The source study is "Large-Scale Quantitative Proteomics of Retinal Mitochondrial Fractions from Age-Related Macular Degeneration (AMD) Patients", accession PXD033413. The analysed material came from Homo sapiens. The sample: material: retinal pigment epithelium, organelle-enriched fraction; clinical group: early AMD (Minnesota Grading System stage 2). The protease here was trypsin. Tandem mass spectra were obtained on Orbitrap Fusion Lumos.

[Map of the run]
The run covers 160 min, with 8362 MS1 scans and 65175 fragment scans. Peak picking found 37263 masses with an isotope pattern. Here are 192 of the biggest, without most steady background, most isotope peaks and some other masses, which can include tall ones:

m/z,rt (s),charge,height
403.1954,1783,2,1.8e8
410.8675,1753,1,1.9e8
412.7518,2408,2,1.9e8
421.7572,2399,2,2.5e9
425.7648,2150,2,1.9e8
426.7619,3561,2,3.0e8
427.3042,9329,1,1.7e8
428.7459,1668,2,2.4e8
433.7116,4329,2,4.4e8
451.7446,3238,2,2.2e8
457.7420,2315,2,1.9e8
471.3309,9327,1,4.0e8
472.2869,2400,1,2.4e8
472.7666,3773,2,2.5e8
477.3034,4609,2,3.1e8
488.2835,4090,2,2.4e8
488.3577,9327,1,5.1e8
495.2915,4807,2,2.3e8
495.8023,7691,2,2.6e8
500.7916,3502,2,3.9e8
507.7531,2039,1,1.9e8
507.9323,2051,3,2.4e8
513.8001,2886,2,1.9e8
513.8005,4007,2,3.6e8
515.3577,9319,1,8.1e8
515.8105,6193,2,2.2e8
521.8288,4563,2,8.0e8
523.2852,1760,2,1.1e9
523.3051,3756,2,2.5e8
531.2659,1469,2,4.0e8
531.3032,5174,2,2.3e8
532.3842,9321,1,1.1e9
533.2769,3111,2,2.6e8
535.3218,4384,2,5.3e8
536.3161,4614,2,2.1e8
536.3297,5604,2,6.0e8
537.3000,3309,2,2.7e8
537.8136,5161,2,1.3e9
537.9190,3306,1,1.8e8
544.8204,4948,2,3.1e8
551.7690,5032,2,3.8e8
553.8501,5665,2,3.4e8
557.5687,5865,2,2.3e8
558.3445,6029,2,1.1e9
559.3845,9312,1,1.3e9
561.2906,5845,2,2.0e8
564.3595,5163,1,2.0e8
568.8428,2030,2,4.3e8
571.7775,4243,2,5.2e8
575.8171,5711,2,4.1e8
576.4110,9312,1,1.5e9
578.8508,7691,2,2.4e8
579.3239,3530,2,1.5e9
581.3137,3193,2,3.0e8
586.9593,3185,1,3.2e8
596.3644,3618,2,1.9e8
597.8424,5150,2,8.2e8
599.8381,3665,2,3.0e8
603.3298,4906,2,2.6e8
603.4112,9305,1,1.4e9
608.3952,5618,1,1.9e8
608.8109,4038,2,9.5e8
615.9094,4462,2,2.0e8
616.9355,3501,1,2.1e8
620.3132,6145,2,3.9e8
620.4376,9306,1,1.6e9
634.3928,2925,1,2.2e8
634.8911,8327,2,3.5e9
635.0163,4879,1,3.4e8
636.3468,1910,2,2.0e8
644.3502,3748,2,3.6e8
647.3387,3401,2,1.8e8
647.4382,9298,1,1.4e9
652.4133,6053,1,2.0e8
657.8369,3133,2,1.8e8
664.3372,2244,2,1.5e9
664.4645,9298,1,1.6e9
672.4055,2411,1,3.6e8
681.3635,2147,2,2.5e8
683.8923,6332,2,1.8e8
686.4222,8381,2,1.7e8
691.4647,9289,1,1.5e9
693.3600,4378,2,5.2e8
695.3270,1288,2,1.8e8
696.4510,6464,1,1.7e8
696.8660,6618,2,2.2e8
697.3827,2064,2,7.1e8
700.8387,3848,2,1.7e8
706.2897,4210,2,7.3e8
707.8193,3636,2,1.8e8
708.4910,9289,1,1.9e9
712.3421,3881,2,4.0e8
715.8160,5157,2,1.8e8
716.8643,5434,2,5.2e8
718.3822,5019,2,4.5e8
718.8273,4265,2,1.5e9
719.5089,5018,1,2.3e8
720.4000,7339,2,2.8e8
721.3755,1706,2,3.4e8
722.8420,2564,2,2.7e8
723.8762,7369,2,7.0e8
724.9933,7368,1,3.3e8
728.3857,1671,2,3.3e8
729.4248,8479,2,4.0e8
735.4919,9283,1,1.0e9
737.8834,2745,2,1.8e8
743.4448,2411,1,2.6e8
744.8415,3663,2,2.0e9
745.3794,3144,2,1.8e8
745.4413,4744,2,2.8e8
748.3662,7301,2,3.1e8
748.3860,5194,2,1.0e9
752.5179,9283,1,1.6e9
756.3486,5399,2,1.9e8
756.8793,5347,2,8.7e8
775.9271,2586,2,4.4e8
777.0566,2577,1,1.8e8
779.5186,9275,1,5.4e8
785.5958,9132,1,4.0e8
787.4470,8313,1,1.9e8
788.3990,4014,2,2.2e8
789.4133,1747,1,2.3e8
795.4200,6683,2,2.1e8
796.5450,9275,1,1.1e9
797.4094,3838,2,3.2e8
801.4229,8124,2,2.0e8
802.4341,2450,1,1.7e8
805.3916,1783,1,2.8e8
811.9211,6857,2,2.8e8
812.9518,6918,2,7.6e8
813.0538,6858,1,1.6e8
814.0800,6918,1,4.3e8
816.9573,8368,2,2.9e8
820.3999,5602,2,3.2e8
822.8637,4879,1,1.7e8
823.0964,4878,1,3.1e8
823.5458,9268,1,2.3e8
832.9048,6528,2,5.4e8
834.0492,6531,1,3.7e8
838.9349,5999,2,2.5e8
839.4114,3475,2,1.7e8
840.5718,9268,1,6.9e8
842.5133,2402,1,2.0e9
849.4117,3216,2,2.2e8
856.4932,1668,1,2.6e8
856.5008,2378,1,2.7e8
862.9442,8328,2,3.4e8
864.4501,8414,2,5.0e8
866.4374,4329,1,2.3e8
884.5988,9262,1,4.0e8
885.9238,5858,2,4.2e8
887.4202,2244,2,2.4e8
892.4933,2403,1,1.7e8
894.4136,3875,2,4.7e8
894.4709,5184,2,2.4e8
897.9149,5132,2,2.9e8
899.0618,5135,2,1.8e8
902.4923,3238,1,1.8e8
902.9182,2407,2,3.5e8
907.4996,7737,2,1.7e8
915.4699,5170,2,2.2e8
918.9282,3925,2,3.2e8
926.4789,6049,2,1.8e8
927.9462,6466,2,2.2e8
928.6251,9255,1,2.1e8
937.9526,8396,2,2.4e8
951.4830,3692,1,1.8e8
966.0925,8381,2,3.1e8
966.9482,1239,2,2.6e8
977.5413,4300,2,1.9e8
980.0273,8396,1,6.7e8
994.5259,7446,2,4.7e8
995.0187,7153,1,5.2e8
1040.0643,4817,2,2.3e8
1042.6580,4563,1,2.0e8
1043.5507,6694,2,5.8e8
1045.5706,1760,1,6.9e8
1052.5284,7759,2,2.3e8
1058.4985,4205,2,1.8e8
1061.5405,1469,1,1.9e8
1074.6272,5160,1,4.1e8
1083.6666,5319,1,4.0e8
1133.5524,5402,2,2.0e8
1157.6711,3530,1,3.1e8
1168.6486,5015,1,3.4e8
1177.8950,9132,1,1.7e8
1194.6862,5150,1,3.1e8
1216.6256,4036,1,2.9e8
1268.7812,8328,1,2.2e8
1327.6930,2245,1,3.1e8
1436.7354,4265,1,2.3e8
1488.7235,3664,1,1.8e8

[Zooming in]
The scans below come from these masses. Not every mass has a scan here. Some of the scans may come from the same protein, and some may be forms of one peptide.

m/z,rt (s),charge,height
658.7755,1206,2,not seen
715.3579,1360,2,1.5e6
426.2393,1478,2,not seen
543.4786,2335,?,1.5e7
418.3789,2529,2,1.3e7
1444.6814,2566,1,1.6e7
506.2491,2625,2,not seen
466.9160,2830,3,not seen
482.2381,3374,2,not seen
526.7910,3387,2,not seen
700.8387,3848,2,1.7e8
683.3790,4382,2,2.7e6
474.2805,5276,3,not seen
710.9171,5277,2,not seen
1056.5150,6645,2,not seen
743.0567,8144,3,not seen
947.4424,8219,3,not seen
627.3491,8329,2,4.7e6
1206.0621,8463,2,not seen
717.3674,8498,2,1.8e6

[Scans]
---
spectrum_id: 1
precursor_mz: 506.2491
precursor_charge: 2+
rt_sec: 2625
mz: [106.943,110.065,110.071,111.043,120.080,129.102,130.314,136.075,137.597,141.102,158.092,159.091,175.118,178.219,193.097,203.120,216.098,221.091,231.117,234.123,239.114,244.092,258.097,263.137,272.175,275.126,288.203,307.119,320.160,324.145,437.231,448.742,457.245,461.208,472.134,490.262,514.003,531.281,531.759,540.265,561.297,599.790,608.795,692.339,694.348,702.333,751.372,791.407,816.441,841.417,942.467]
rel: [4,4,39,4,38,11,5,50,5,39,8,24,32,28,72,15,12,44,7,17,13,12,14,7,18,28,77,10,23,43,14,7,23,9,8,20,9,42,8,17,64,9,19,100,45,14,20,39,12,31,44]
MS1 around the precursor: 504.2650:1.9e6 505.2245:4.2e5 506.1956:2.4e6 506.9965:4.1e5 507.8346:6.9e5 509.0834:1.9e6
Top candidate: GYVMASDLR, near certain, 99%
From: Calmodulin-like protein 4 (CALML4, Q96GE6)
Ion assignments: imm(Y) 136.075 | y1-17 158.092 | y1 175.118 | a2 193.097 | VM-28 internal 203.120 | b2 221.091 | VM internal 231.117 | YV internal 263.137 | y2 288.203 | b3 320.160 | y4 490.262 | y5 561.297 | y6 692.339 | y7 791.407

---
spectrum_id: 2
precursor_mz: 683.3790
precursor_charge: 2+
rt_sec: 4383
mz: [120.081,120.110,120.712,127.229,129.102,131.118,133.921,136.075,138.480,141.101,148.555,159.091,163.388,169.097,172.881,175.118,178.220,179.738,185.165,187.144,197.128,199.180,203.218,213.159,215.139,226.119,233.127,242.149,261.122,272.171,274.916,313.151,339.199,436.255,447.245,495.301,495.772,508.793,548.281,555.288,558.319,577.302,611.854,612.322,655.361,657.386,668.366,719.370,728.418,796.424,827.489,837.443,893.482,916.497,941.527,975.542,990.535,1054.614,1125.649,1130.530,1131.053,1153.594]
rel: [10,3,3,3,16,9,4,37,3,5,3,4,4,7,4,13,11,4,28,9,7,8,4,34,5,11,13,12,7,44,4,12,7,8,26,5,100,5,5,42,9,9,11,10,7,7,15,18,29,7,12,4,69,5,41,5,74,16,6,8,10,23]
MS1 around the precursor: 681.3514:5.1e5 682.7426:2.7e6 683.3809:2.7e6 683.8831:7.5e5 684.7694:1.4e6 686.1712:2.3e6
Top candidate: IVYPPQLPGEPR, near certain, 99%
From: Large ribosomal subunit protein uL22m (MRPL22, Q9NWU5)
Ion assignments: imm(Y) 136.075 | y1 175.118 | a2 185.165 | b2 213.159 | PQ internal 226.119 | YP-28 internal 233.127 | QL internal 242.149 | YP internal 261.122 | y2 272.171 | PQL internal 339.199 | PPQL internal 436.255 | y8^2+ 447.245 | y9^2+ 495.772 | y5 555.288 | y10^2+ 577.302 | y6 668.366 | y7 796.424 | y8 893.482 | y9 990.535 | y10 1153.594

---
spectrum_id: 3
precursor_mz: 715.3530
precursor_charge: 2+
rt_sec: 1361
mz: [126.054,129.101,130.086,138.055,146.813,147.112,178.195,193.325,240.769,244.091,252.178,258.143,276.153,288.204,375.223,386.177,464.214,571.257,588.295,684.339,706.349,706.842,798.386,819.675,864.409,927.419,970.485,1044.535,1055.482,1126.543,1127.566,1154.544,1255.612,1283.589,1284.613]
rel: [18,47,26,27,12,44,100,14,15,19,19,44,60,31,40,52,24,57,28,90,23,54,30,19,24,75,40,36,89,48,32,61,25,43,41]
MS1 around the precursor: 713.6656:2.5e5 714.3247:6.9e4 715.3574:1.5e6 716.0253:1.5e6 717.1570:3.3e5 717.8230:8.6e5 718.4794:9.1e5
Top candidate: RGGDGQINEQVEK, near certain, 99%
From: Peroxisomal membrane protein PEX14 (PEX14, O75381)
Ion assignments: y1-18 129.101 | y1-17 130.086 | y1 147.112 | NE internal 244.091 | y2-18 258.143 | y2 276.153 | y3 375.223 | b4 386.177 | b9^2+ 464.214 | b6 571.257 | b7 684.339 | parent-18^2+ 706.349 | parent-17^2+ 706.842 | b8 798.386 | b9 927.419 | y8-17 970.485 | y9 1044.535 | b10 1055.482 | b11 1154.544 | b12 1283.589

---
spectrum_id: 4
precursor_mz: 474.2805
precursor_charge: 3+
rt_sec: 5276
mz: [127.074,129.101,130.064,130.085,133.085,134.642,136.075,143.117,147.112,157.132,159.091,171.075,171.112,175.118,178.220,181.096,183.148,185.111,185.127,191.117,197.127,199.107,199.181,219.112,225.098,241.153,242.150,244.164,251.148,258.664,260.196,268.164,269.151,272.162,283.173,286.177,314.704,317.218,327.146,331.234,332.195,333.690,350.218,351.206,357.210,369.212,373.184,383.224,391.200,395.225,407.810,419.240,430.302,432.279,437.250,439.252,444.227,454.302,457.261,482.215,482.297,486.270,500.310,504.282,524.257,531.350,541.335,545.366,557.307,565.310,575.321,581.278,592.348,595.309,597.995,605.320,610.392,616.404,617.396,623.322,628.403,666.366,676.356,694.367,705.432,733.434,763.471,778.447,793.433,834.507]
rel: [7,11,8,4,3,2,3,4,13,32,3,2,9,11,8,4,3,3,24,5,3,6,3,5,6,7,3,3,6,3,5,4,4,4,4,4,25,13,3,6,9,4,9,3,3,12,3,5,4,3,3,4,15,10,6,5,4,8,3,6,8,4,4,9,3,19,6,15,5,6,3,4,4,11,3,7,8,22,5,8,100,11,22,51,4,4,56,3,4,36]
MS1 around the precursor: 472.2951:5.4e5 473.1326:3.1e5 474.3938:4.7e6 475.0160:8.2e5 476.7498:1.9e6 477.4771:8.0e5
Top candidate: VLHSWAVPTLGLK, near certain, 99%
From: Cytochrome c oxidase subunit 2 (MT-CO2, P00403)
Ion assignments: y1-18 129.101 | y1-17 130.085 | y1 147.112 | imm(W) 159.091 | y2 260.196 | AVP internal 268.164 | TLG internal 272.162 | y6^2+ 314.704 | y3 317.218 | b3 350.218 | AVPT internal 369.212 | b4-18 419.240 | y4 430.302 | b4 437.250 | SWAV internal 444.227 | HSWA internal 482.215 | PTLGL internal 482.297 | LHSW internal 524.257 | y5 531.350 | b5-18 605.320 | y6-18 610.392 | y6 628.403 | a6 666.366 | b6-18 676.356 | b6 694.367 | b7 793.433

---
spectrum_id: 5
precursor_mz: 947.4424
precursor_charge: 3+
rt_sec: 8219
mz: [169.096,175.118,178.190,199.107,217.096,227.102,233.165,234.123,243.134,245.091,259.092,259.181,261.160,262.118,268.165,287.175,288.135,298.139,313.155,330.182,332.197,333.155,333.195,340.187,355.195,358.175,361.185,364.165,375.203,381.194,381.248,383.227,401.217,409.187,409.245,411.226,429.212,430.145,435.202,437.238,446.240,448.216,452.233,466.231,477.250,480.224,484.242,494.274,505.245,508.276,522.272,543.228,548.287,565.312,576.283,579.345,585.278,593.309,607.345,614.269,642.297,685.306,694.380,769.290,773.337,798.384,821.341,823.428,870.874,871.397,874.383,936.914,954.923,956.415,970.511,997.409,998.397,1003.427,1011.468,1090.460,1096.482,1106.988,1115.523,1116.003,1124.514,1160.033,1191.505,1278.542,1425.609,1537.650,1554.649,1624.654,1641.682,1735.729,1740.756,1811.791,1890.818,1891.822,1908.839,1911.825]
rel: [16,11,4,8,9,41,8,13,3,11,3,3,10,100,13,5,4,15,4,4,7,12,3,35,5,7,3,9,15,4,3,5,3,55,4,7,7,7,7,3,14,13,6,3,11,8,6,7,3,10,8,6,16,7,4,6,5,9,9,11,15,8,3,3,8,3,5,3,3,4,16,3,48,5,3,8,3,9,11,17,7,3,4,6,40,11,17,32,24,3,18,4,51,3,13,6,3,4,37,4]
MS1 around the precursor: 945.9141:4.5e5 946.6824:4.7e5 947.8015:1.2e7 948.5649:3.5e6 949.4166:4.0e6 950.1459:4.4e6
Top candidate: FNFLAPELPAVSEFSTSETMGHSADR, near certain, 99%
From: Trifunctional enzyme subunit beta, mitochondrial (HADHB, P55084)
Ion assignments: AP internal 169.096 | y1 175.118 | PE-28 internal 199.107 | PE internal 227.102 | FL-28 internal 233.165 | a2 234.123 | EL internal 243.134 | b2-17 245.091 | FL internal 261.160 | b2 262.118 | PAV internal 268.165 | APE internal 298.139 | FLA internal 332.197 | PEL internal 340.187 | y3 361.185 | NFL internal 375.203 | a3 381.194 | LPAV internal 381.248 | b3 409.187 | LAPE internal 411.226 | PELP internal 437.238 | NFLA internal 446.240 | y4 448.216 | PAVSE internal 484.242 | a4 494.274 | b4-17 505.245 | PELPA internal 508.276 | b4 522.272 | a5 565.312 | b5-17 576.283 | y5 585.278 | b5 593.309 | PELPAV internal 607.345 | y6 642.297 | y7 773.337 | y15^2+ 821.341 | y16^2+ 870.874 | y8 874.383 | y18^2+ 954.923 | y9 1003.427 | y19^2+ 1011.468 | y10 1090.460 | y21-17^2+ 1116.003 | y21^2+ 1124.514 | y22^2+ 1160.033 | y11 1191.505 | y12 1278.542 | y13 1425.609 | y14 1554.649 | y15-17 1624.654 | y15 1641.682 | y16 1740.756 | y17 1811.791 | y18-18 1890.818 | y18-17 1891.822 | y18 1908.839

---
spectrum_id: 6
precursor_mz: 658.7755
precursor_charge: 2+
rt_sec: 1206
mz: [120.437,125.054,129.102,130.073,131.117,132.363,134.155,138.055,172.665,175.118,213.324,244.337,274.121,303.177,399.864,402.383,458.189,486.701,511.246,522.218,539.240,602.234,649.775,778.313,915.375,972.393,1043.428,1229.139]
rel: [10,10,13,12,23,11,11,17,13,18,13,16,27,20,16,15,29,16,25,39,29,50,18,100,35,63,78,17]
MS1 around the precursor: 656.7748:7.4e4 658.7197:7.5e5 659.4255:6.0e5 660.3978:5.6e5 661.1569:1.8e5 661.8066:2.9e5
Top candidate: LC(cam)AGHGEC(cam)EAGR, near certain, 99%
From: Integrin beta-8 (ITGB8, P26012)
Ion assignments: y1 175.118 | b2 274.121 | y3 303.177 | y8^2+ 458.189 | y9^2+ 486.701 | a5 511.246 | y10^2+ 522.218 | b5 539.240 | y11^2+ 602.234 | parent-18^2+ 649.775 | y7 778.313 | y8 915.375 | y9 972.393 | y10 1043.428

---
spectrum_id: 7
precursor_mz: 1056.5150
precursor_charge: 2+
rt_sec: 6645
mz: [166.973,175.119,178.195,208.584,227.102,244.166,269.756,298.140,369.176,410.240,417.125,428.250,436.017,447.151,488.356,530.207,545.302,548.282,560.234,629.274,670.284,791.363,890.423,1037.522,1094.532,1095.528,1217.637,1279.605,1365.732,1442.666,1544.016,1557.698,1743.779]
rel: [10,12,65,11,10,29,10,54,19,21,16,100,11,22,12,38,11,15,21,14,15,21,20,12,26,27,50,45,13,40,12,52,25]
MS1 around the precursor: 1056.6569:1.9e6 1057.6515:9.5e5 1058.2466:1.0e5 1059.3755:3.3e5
Top candidate: no reliable match

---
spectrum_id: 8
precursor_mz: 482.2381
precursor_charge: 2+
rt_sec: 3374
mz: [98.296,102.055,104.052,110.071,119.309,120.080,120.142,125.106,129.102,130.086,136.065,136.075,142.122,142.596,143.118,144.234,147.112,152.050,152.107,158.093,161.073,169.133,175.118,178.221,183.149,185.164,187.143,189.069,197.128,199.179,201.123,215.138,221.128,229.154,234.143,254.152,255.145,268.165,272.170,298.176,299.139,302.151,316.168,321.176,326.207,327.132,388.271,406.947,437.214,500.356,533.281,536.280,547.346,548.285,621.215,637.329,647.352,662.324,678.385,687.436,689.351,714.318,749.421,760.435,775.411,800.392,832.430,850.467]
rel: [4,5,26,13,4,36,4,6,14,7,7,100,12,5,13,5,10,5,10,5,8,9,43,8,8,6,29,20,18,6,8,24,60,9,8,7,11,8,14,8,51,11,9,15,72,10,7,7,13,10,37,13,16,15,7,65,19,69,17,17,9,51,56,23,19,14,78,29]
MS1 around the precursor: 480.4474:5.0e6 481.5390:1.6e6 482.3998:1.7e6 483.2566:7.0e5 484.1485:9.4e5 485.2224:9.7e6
Top candidate: MGIEFNPR, near certain, 99%
From: 7-dehydrocholesterol reductase (DHCR7, Q9UBM7)
Ion assignments: imm(E) 102.055 | imm(M) 104.052 | imm(F) 120.080 | y1-17 158.093 | a2 161.073 | y1 175.118 | b2 189.069 | y2-17 255.145 | y2 272.170 | b3 302.151 | y4 533.281 | y5 662.324 | y6 775.411 | y7 832.430

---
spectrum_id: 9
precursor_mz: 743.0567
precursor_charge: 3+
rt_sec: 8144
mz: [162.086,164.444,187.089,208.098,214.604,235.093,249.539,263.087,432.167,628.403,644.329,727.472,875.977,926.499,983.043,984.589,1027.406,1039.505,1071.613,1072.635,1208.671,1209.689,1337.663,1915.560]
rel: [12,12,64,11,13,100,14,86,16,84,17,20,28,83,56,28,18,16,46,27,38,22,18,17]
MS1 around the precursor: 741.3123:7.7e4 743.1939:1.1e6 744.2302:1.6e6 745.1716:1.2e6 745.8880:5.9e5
Top candidate: MMITSQDVLHSWAVPTLGLK, very likely, 90%
From: Cytochrome c oxidase subunit 2 (MT-CO2, P00403)
Ion assignments: a2 235.093 | b2 263.087 | y6 628.403 | y7 727.472 | y16^2+ 875.977 | y17^2+ 926.499 | y18^2+ 983.043 | y9 984.589 | y10 1071.613 | y11 1208.671

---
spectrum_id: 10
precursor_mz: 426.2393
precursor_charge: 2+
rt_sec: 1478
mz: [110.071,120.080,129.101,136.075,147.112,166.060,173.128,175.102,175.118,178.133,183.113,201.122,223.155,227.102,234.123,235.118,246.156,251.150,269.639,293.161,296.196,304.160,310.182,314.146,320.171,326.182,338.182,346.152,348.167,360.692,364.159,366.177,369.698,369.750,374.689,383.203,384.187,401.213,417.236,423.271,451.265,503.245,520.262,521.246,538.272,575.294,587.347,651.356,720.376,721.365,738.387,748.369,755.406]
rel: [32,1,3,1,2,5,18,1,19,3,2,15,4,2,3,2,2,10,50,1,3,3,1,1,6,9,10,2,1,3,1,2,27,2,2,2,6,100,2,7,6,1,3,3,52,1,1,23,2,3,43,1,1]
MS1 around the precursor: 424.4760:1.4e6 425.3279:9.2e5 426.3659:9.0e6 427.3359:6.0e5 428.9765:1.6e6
Top candidate: ISIHPER, near certain, 99%
From: Integrin beta-8 (ITGB8, P26012)
Ion assignments: imm(H) 110.071 | a2 173.128 | y1 175.118 | b2-18 183.113 | b2 201.122 | IH-28 internal 223.155 | PE internal 227.102 | HP internal 235.118 | IH internal 251.150 | y4^2+ 269.639 | b3-18 296.196 | y2 304.160 | SIH-18 internal 320.171 | y5^2+ 326.182 | SIH internal 338.182 | HPE-18 internal 346.152 | y6-18^2+ 360.692 | HPE internal 364.159 | y6^2+ 369.698 | y3-18 383.203 | y3-17 384.187 | y3 401.213 | parent-18^2+ 417.236 | a4 423.271 | b4 451.265 | y4-18 520.262 | y4-17 521.246 | y4 538.272 | y5 651.356 | y6-18 720.376 | y6-17 721.365 | y6 738.387

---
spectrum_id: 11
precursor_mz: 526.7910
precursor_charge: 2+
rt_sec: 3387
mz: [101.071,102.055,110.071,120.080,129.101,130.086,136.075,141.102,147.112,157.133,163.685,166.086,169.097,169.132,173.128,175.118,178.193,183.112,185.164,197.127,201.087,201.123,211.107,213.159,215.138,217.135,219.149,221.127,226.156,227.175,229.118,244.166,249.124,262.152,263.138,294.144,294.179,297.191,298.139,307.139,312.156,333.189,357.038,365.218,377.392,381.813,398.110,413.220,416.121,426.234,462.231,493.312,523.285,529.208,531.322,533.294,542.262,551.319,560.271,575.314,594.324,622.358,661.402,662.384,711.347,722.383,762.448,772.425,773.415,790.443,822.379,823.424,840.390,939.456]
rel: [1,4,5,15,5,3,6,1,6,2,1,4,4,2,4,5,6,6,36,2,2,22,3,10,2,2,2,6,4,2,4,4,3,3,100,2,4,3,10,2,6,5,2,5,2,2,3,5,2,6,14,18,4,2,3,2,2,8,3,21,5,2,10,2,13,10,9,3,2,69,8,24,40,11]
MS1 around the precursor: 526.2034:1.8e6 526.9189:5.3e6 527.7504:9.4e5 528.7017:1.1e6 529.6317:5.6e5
Top candidate: KPAPVPAEPF, near certain, 99%
From: NADH dehydrogenase [ubiquinone] flavoprotein 3, mitochondrial (NDUFV3, P56181)
Ion assignments: imm(E) 102.055 | imm(F) 120.080 | y1 166.086 | b2 226.156 | y2 263.138 | PVP internal 294.179 | b3 297.191 | PAE internal 298.139 | PAPV internal 365.218 | b5 493.312 | y5-18 542.262 | y5 560.271 | b7 661.402 | a8 762.448 | b8-17 773.415 | b8 790.443

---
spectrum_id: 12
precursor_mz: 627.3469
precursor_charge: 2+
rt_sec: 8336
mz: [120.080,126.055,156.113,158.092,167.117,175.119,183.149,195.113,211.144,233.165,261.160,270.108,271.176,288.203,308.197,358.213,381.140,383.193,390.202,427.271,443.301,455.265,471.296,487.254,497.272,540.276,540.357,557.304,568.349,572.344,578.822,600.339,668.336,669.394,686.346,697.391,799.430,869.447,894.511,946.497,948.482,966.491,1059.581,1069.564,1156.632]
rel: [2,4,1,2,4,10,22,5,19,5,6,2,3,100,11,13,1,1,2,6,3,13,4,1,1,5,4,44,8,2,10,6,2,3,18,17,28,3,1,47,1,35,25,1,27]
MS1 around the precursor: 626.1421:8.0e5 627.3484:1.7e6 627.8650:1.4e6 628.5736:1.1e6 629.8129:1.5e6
Top candidate: PPLFLEPGDLR, near certain, 99%
From: Cytochrome c oxidase subunit 2 (MT-CO2, P00403)
Ion assignments: imm(F) 120.080 | y1-17 158.092 | a2 167.117 | y1 175.119 | PL-28 internal 183.149 | b2 195.113 | PL internal 211.144 | LF-28 internal 233.165 | LF internal 261.160 | PGD internal 270.108 | y2-17 271.176 | y2 288.203 | b3 308.197 | PLF internal 358.213 | PGDL internal 383.193 | FLE internal 390.202 | a4 427.271 | b4 455.265 | PLFL internal 471.296 | FLEP internal 487.254 | y5-17 540.276 | a5 540.357 | y5 557.304 | b5 568.349 | y10^2+ 578.822 | PLFLE internal 600.339 | y6-18 668.336 | a6 669.394 | y6 686.346 | b6 697.391 | y7 799.430 | y8 946.497 | b9-18 948.482 | b9 966.491 | y9 1059.581 | y10 1156.632

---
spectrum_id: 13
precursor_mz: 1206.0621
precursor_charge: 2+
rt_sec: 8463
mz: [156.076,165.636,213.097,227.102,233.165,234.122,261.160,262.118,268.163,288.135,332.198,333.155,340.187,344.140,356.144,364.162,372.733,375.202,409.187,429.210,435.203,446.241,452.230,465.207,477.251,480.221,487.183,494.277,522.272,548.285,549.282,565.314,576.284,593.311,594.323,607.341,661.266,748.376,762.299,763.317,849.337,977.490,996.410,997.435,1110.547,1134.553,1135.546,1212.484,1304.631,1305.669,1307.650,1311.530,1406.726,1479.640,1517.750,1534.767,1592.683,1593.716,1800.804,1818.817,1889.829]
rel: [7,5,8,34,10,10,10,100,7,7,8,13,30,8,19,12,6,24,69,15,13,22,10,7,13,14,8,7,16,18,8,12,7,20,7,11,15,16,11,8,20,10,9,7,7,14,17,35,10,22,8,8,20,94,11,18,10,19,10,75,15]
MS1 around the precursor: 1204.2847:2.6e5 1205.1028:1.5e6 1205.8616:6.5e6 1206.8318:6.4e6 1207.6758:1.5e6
Against scan 5, this peptide measures about 429.20 Da lighter. The peaks in common include that scan's b2, b3, b4 and b5. Shifted by that mass: scan 5's y6 to 213.097 (y2 here), y7 to 344.140 (y3 here), y10 to 661.266 (y6 here), y11 to 762.299 (y7 here), y12 to 849.337 (y8 here).
Top candidate: FNFLAPELPAVSEFSTSETMGH, near certain, 99%
From: Trifunctional enzyme subunit beta, mitochondrial (HADHB, P55084)
Ion assignments: y1 156.076 | y2 213.097 | PE internal 227.102 | FL-28 internal 233.165 | a2 234.122 | FL internal 261.160 | b2 262.118 | PAV internal 268.163 | FLA internal 332.198 | PEL internal 340.187 | y3 344.140 | NFL internal 375.202 | b3 409.187 | NFLA internal 446.241 | a4 494.277 | b4 522.272 | a5 565.314 | b5-17 576.284 | b5 593.311 | PELPAV internal 607.341 | y6 661.266 | y7 762.299 | y8 849.337 | y9 996.410 | y11 1212.484 | y12 1311.530 | y14 1479.640 | y17-18 1800.804 | y17 1818.817 | y18 1889.829

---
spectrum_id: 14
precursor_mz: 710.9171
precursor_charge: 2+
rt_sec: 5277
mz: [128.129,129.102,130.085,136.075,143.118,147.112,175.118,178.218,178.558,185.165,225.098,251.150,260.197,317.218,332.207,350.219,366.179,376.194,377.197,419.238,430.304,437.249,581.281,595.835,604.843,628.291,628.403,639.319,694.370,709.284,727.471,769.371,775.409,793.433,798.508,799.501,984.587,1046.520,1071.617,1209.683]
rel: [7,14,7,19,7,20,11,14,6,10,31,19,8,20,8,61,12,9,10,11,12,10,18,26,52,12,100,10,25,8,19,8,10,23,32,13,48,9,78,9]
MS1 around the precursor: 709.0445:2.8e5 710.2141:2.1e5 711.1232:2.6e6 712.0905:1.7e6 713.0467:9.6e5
The same neutral mass as scan 4, at another charge and at about the same time. The peaks in common include that scan's b4, b6, b7, y1, y2, y3, y4 and y6.
Top candidate: VLHSWAVPTLGLK, near certain, 99%
From: Cytochrome c oxidase subunit 2 (MT-CO2, P00403)
Ion assignments: y1-18 129.102 | y1-17 130.085 | y1 147.112 | a2 185.165 | HS internal 225.098 | LH internal 251.150 | y2 260.197 | y3 317.218 | b3-18 332.207 | b3 350.219 | b4-18 419.238 | y4 430.304 | b4 437.249 | y11-18^2+ 595.835 | y11^2+ 604.843 | y6 628.403 | b6 694.370 | y7 727.471 | b7 793.433 | y8 798.508 | y9 984.587 | y10 1071.617

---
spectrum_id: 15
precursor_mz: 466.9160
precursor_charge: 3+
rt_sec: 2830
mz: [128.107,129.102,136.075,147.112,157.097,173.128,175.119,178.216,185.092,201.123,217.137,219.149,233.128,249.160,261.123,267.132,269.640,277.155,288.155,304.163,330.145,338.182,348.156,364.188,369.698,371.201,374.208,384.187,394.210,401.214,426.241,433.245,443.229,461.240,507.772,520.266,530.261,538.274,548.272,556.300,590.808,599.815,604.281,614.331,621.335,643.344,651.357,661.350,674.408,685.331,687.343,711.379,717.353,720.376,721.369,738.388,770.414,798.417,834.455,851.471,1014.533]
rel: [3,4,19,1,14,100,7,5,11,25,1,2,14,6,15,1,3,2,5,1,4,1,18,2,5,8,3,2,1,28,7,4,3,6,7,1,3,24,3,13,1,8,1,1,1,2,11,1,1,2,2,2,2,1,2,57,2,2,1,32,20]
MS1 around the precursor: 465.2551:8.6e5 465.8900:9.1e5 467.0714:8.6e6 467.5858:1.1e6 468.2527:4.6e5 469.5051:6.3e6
Relative to scan 10, this peptide measures about 547.26 Da heavier. Shared peaks include scan 10's y1, y2, y3, y4, y4^2+, y5, y6 and y6^2+. Shifted by that mass, divided by the ion's charge: that scan's y5^2+ to 599.815 (y10^2+ here).
Top candidate: TVSPYISIHPER, near certain, 99%
From: Integrin beta-8 (ITGB8, P26012)
Ion assignments: imm(Y) 136.075 | SP-28 internal 157.097 | a2 173.128 | y1 175.119 | SP internal 185.092 | b2 201.123 | YI-28 internal 249.160 | y4-17^2+ 261.123 | y4^2+ 269.640 | YI internal 277.155 | b3 288.155 | y2 304.163 | SPY-18 internal 330.145 | SIH internal 338.182 | SPY internal 348.156 | YIS internal 364.188 | y6^2+ 369.698 | y9^3+ 371.201 | PYI internal 374.208 | y3-17 384.187 | y3 401.214 | y7^2+ 426.241 | parent-17^3+ 461.240 | y8^2+ 507.772 | y4-18 520.266 | b5-18 530.261 | y4 538.274 | b5 548.272 | y9^2+ 556.300 | y10-18^2+ 590.808 | y10^2+ 599.815 | b6-18 643.344 | y5 651.357 | b6 661.350 | PYISIH internal 711.379 | y6-18 720.376 | y6-17 721.369 | y6 738.388 | y7-17 834.455 | y7 851.471 | y8 1014.533

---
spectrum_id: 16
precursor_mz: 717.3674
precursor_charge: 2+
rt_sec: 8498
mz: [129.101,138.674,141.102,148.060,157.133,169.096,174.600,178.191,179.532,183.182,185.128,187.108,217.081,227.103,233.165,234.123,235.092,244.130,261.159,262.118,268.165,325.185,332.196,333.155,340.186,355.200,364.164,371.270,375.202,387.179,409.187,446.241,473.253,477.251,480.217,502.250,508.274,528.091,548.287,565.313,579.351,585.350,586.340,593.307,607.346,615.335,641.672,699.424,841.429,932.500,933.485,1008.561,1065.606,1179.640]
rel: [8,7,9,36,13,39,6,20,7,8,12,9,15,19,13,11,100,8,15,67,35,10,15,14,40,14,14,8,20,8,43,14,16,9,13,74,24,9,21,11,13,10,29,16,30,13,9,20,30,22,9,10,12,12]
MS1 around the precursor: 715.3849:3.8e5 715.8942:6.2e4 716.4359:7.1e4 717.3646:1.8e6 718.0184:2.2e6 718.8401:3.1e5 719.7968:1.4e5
Compared with scan 13, this peptide measures about 977.39 Da lighter. The peaks in common include scan 13's b2, b3 and b5. Moved by the same mass: that scan's y11 to 235.092 (y2 here), y14 to 502.250 (y5 here), y17 to 841.429 (y8 here).
Top candidate: FNFLAPELPAVSE, near certain, 99%
From: Trifunctional enzyme subunit beta, mitochondrial (HADHB, P55084)
Ion assignments: y1 148.060 | y2-18 217.081 | a2 234.123 | y2 235.092 | b2 262.118 | PAV internal 268.165 | FLA internal 332.196 | PEL internal 340.186 | PAVS internal 355.200 | NFL internal 375.202 | b3 409.187 | NFLA internal 446.241 | y5 502.250 | PELPA internal 508.274 | a5 565.313 | b5 593.307 | PELPAV internal 607.346 | y6 615.335 | y8 841.429

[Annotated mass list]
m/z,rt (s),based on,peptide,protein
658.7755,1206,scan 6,LC(cam)AGHGEC(cam)EAGR,ITGB8
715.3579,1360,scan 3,RGGDGQINEQVEK,PEX14
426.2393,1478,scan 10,ISIHPER,ITGB8
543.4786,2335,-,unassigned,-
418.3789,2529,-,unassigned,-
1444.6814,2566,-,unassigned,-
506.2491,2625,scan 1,GYVMASDLR,CALML4
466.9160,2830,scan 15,TVSPYISIHPER,ITGB8
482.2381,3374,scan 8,MGIEFNPR,DHCR7
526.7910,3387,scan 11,KPAPVPAEPF,NDUFV3
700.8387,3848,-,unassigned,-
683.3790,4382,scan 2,IVYPPQLPGEPR,MRPL22
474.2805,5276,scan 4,VLHSWAVPTLGLK,MT-CO2
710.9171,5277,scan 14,VLHSWAVPTLGLK,MT-CO2
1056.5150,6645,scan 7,unassigned,-
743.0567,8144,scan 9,MMITSQDVLHSWAVPTLGLK,MT-CO2
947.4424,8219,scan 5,FNFLAPELPAVSEFSTSETMGHSADR,HADHB
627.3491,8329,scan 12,PPLFLEPGDLR,MT-CO2
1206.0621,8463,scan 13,FNFLAPELPAVSEFSTSETMGH,HADHB
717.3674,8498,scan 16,FNFLAPELPAVSE,HADHB

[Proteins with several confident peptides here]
- Scans 4, 9, 12 and 14: 3 peptides of Cytochrome c oxidase subunit 2 (MT-CO2, P00403). These scans cover residues 124-134 and 152-171 of its 227 residues.
- Scans 5, 13 and 16: 3 peptides of Trifunctional enzyme subunit beta, mitochondrial (HADHB, P55084). These scans cover residues 204-229 of its 474 residues.
- Scans 6, 10 and 15: 3 peptides of Integrin beta-8 (ITGB8, P26012). These scans cover residues 195-206 and 560-571 of its 769 residues.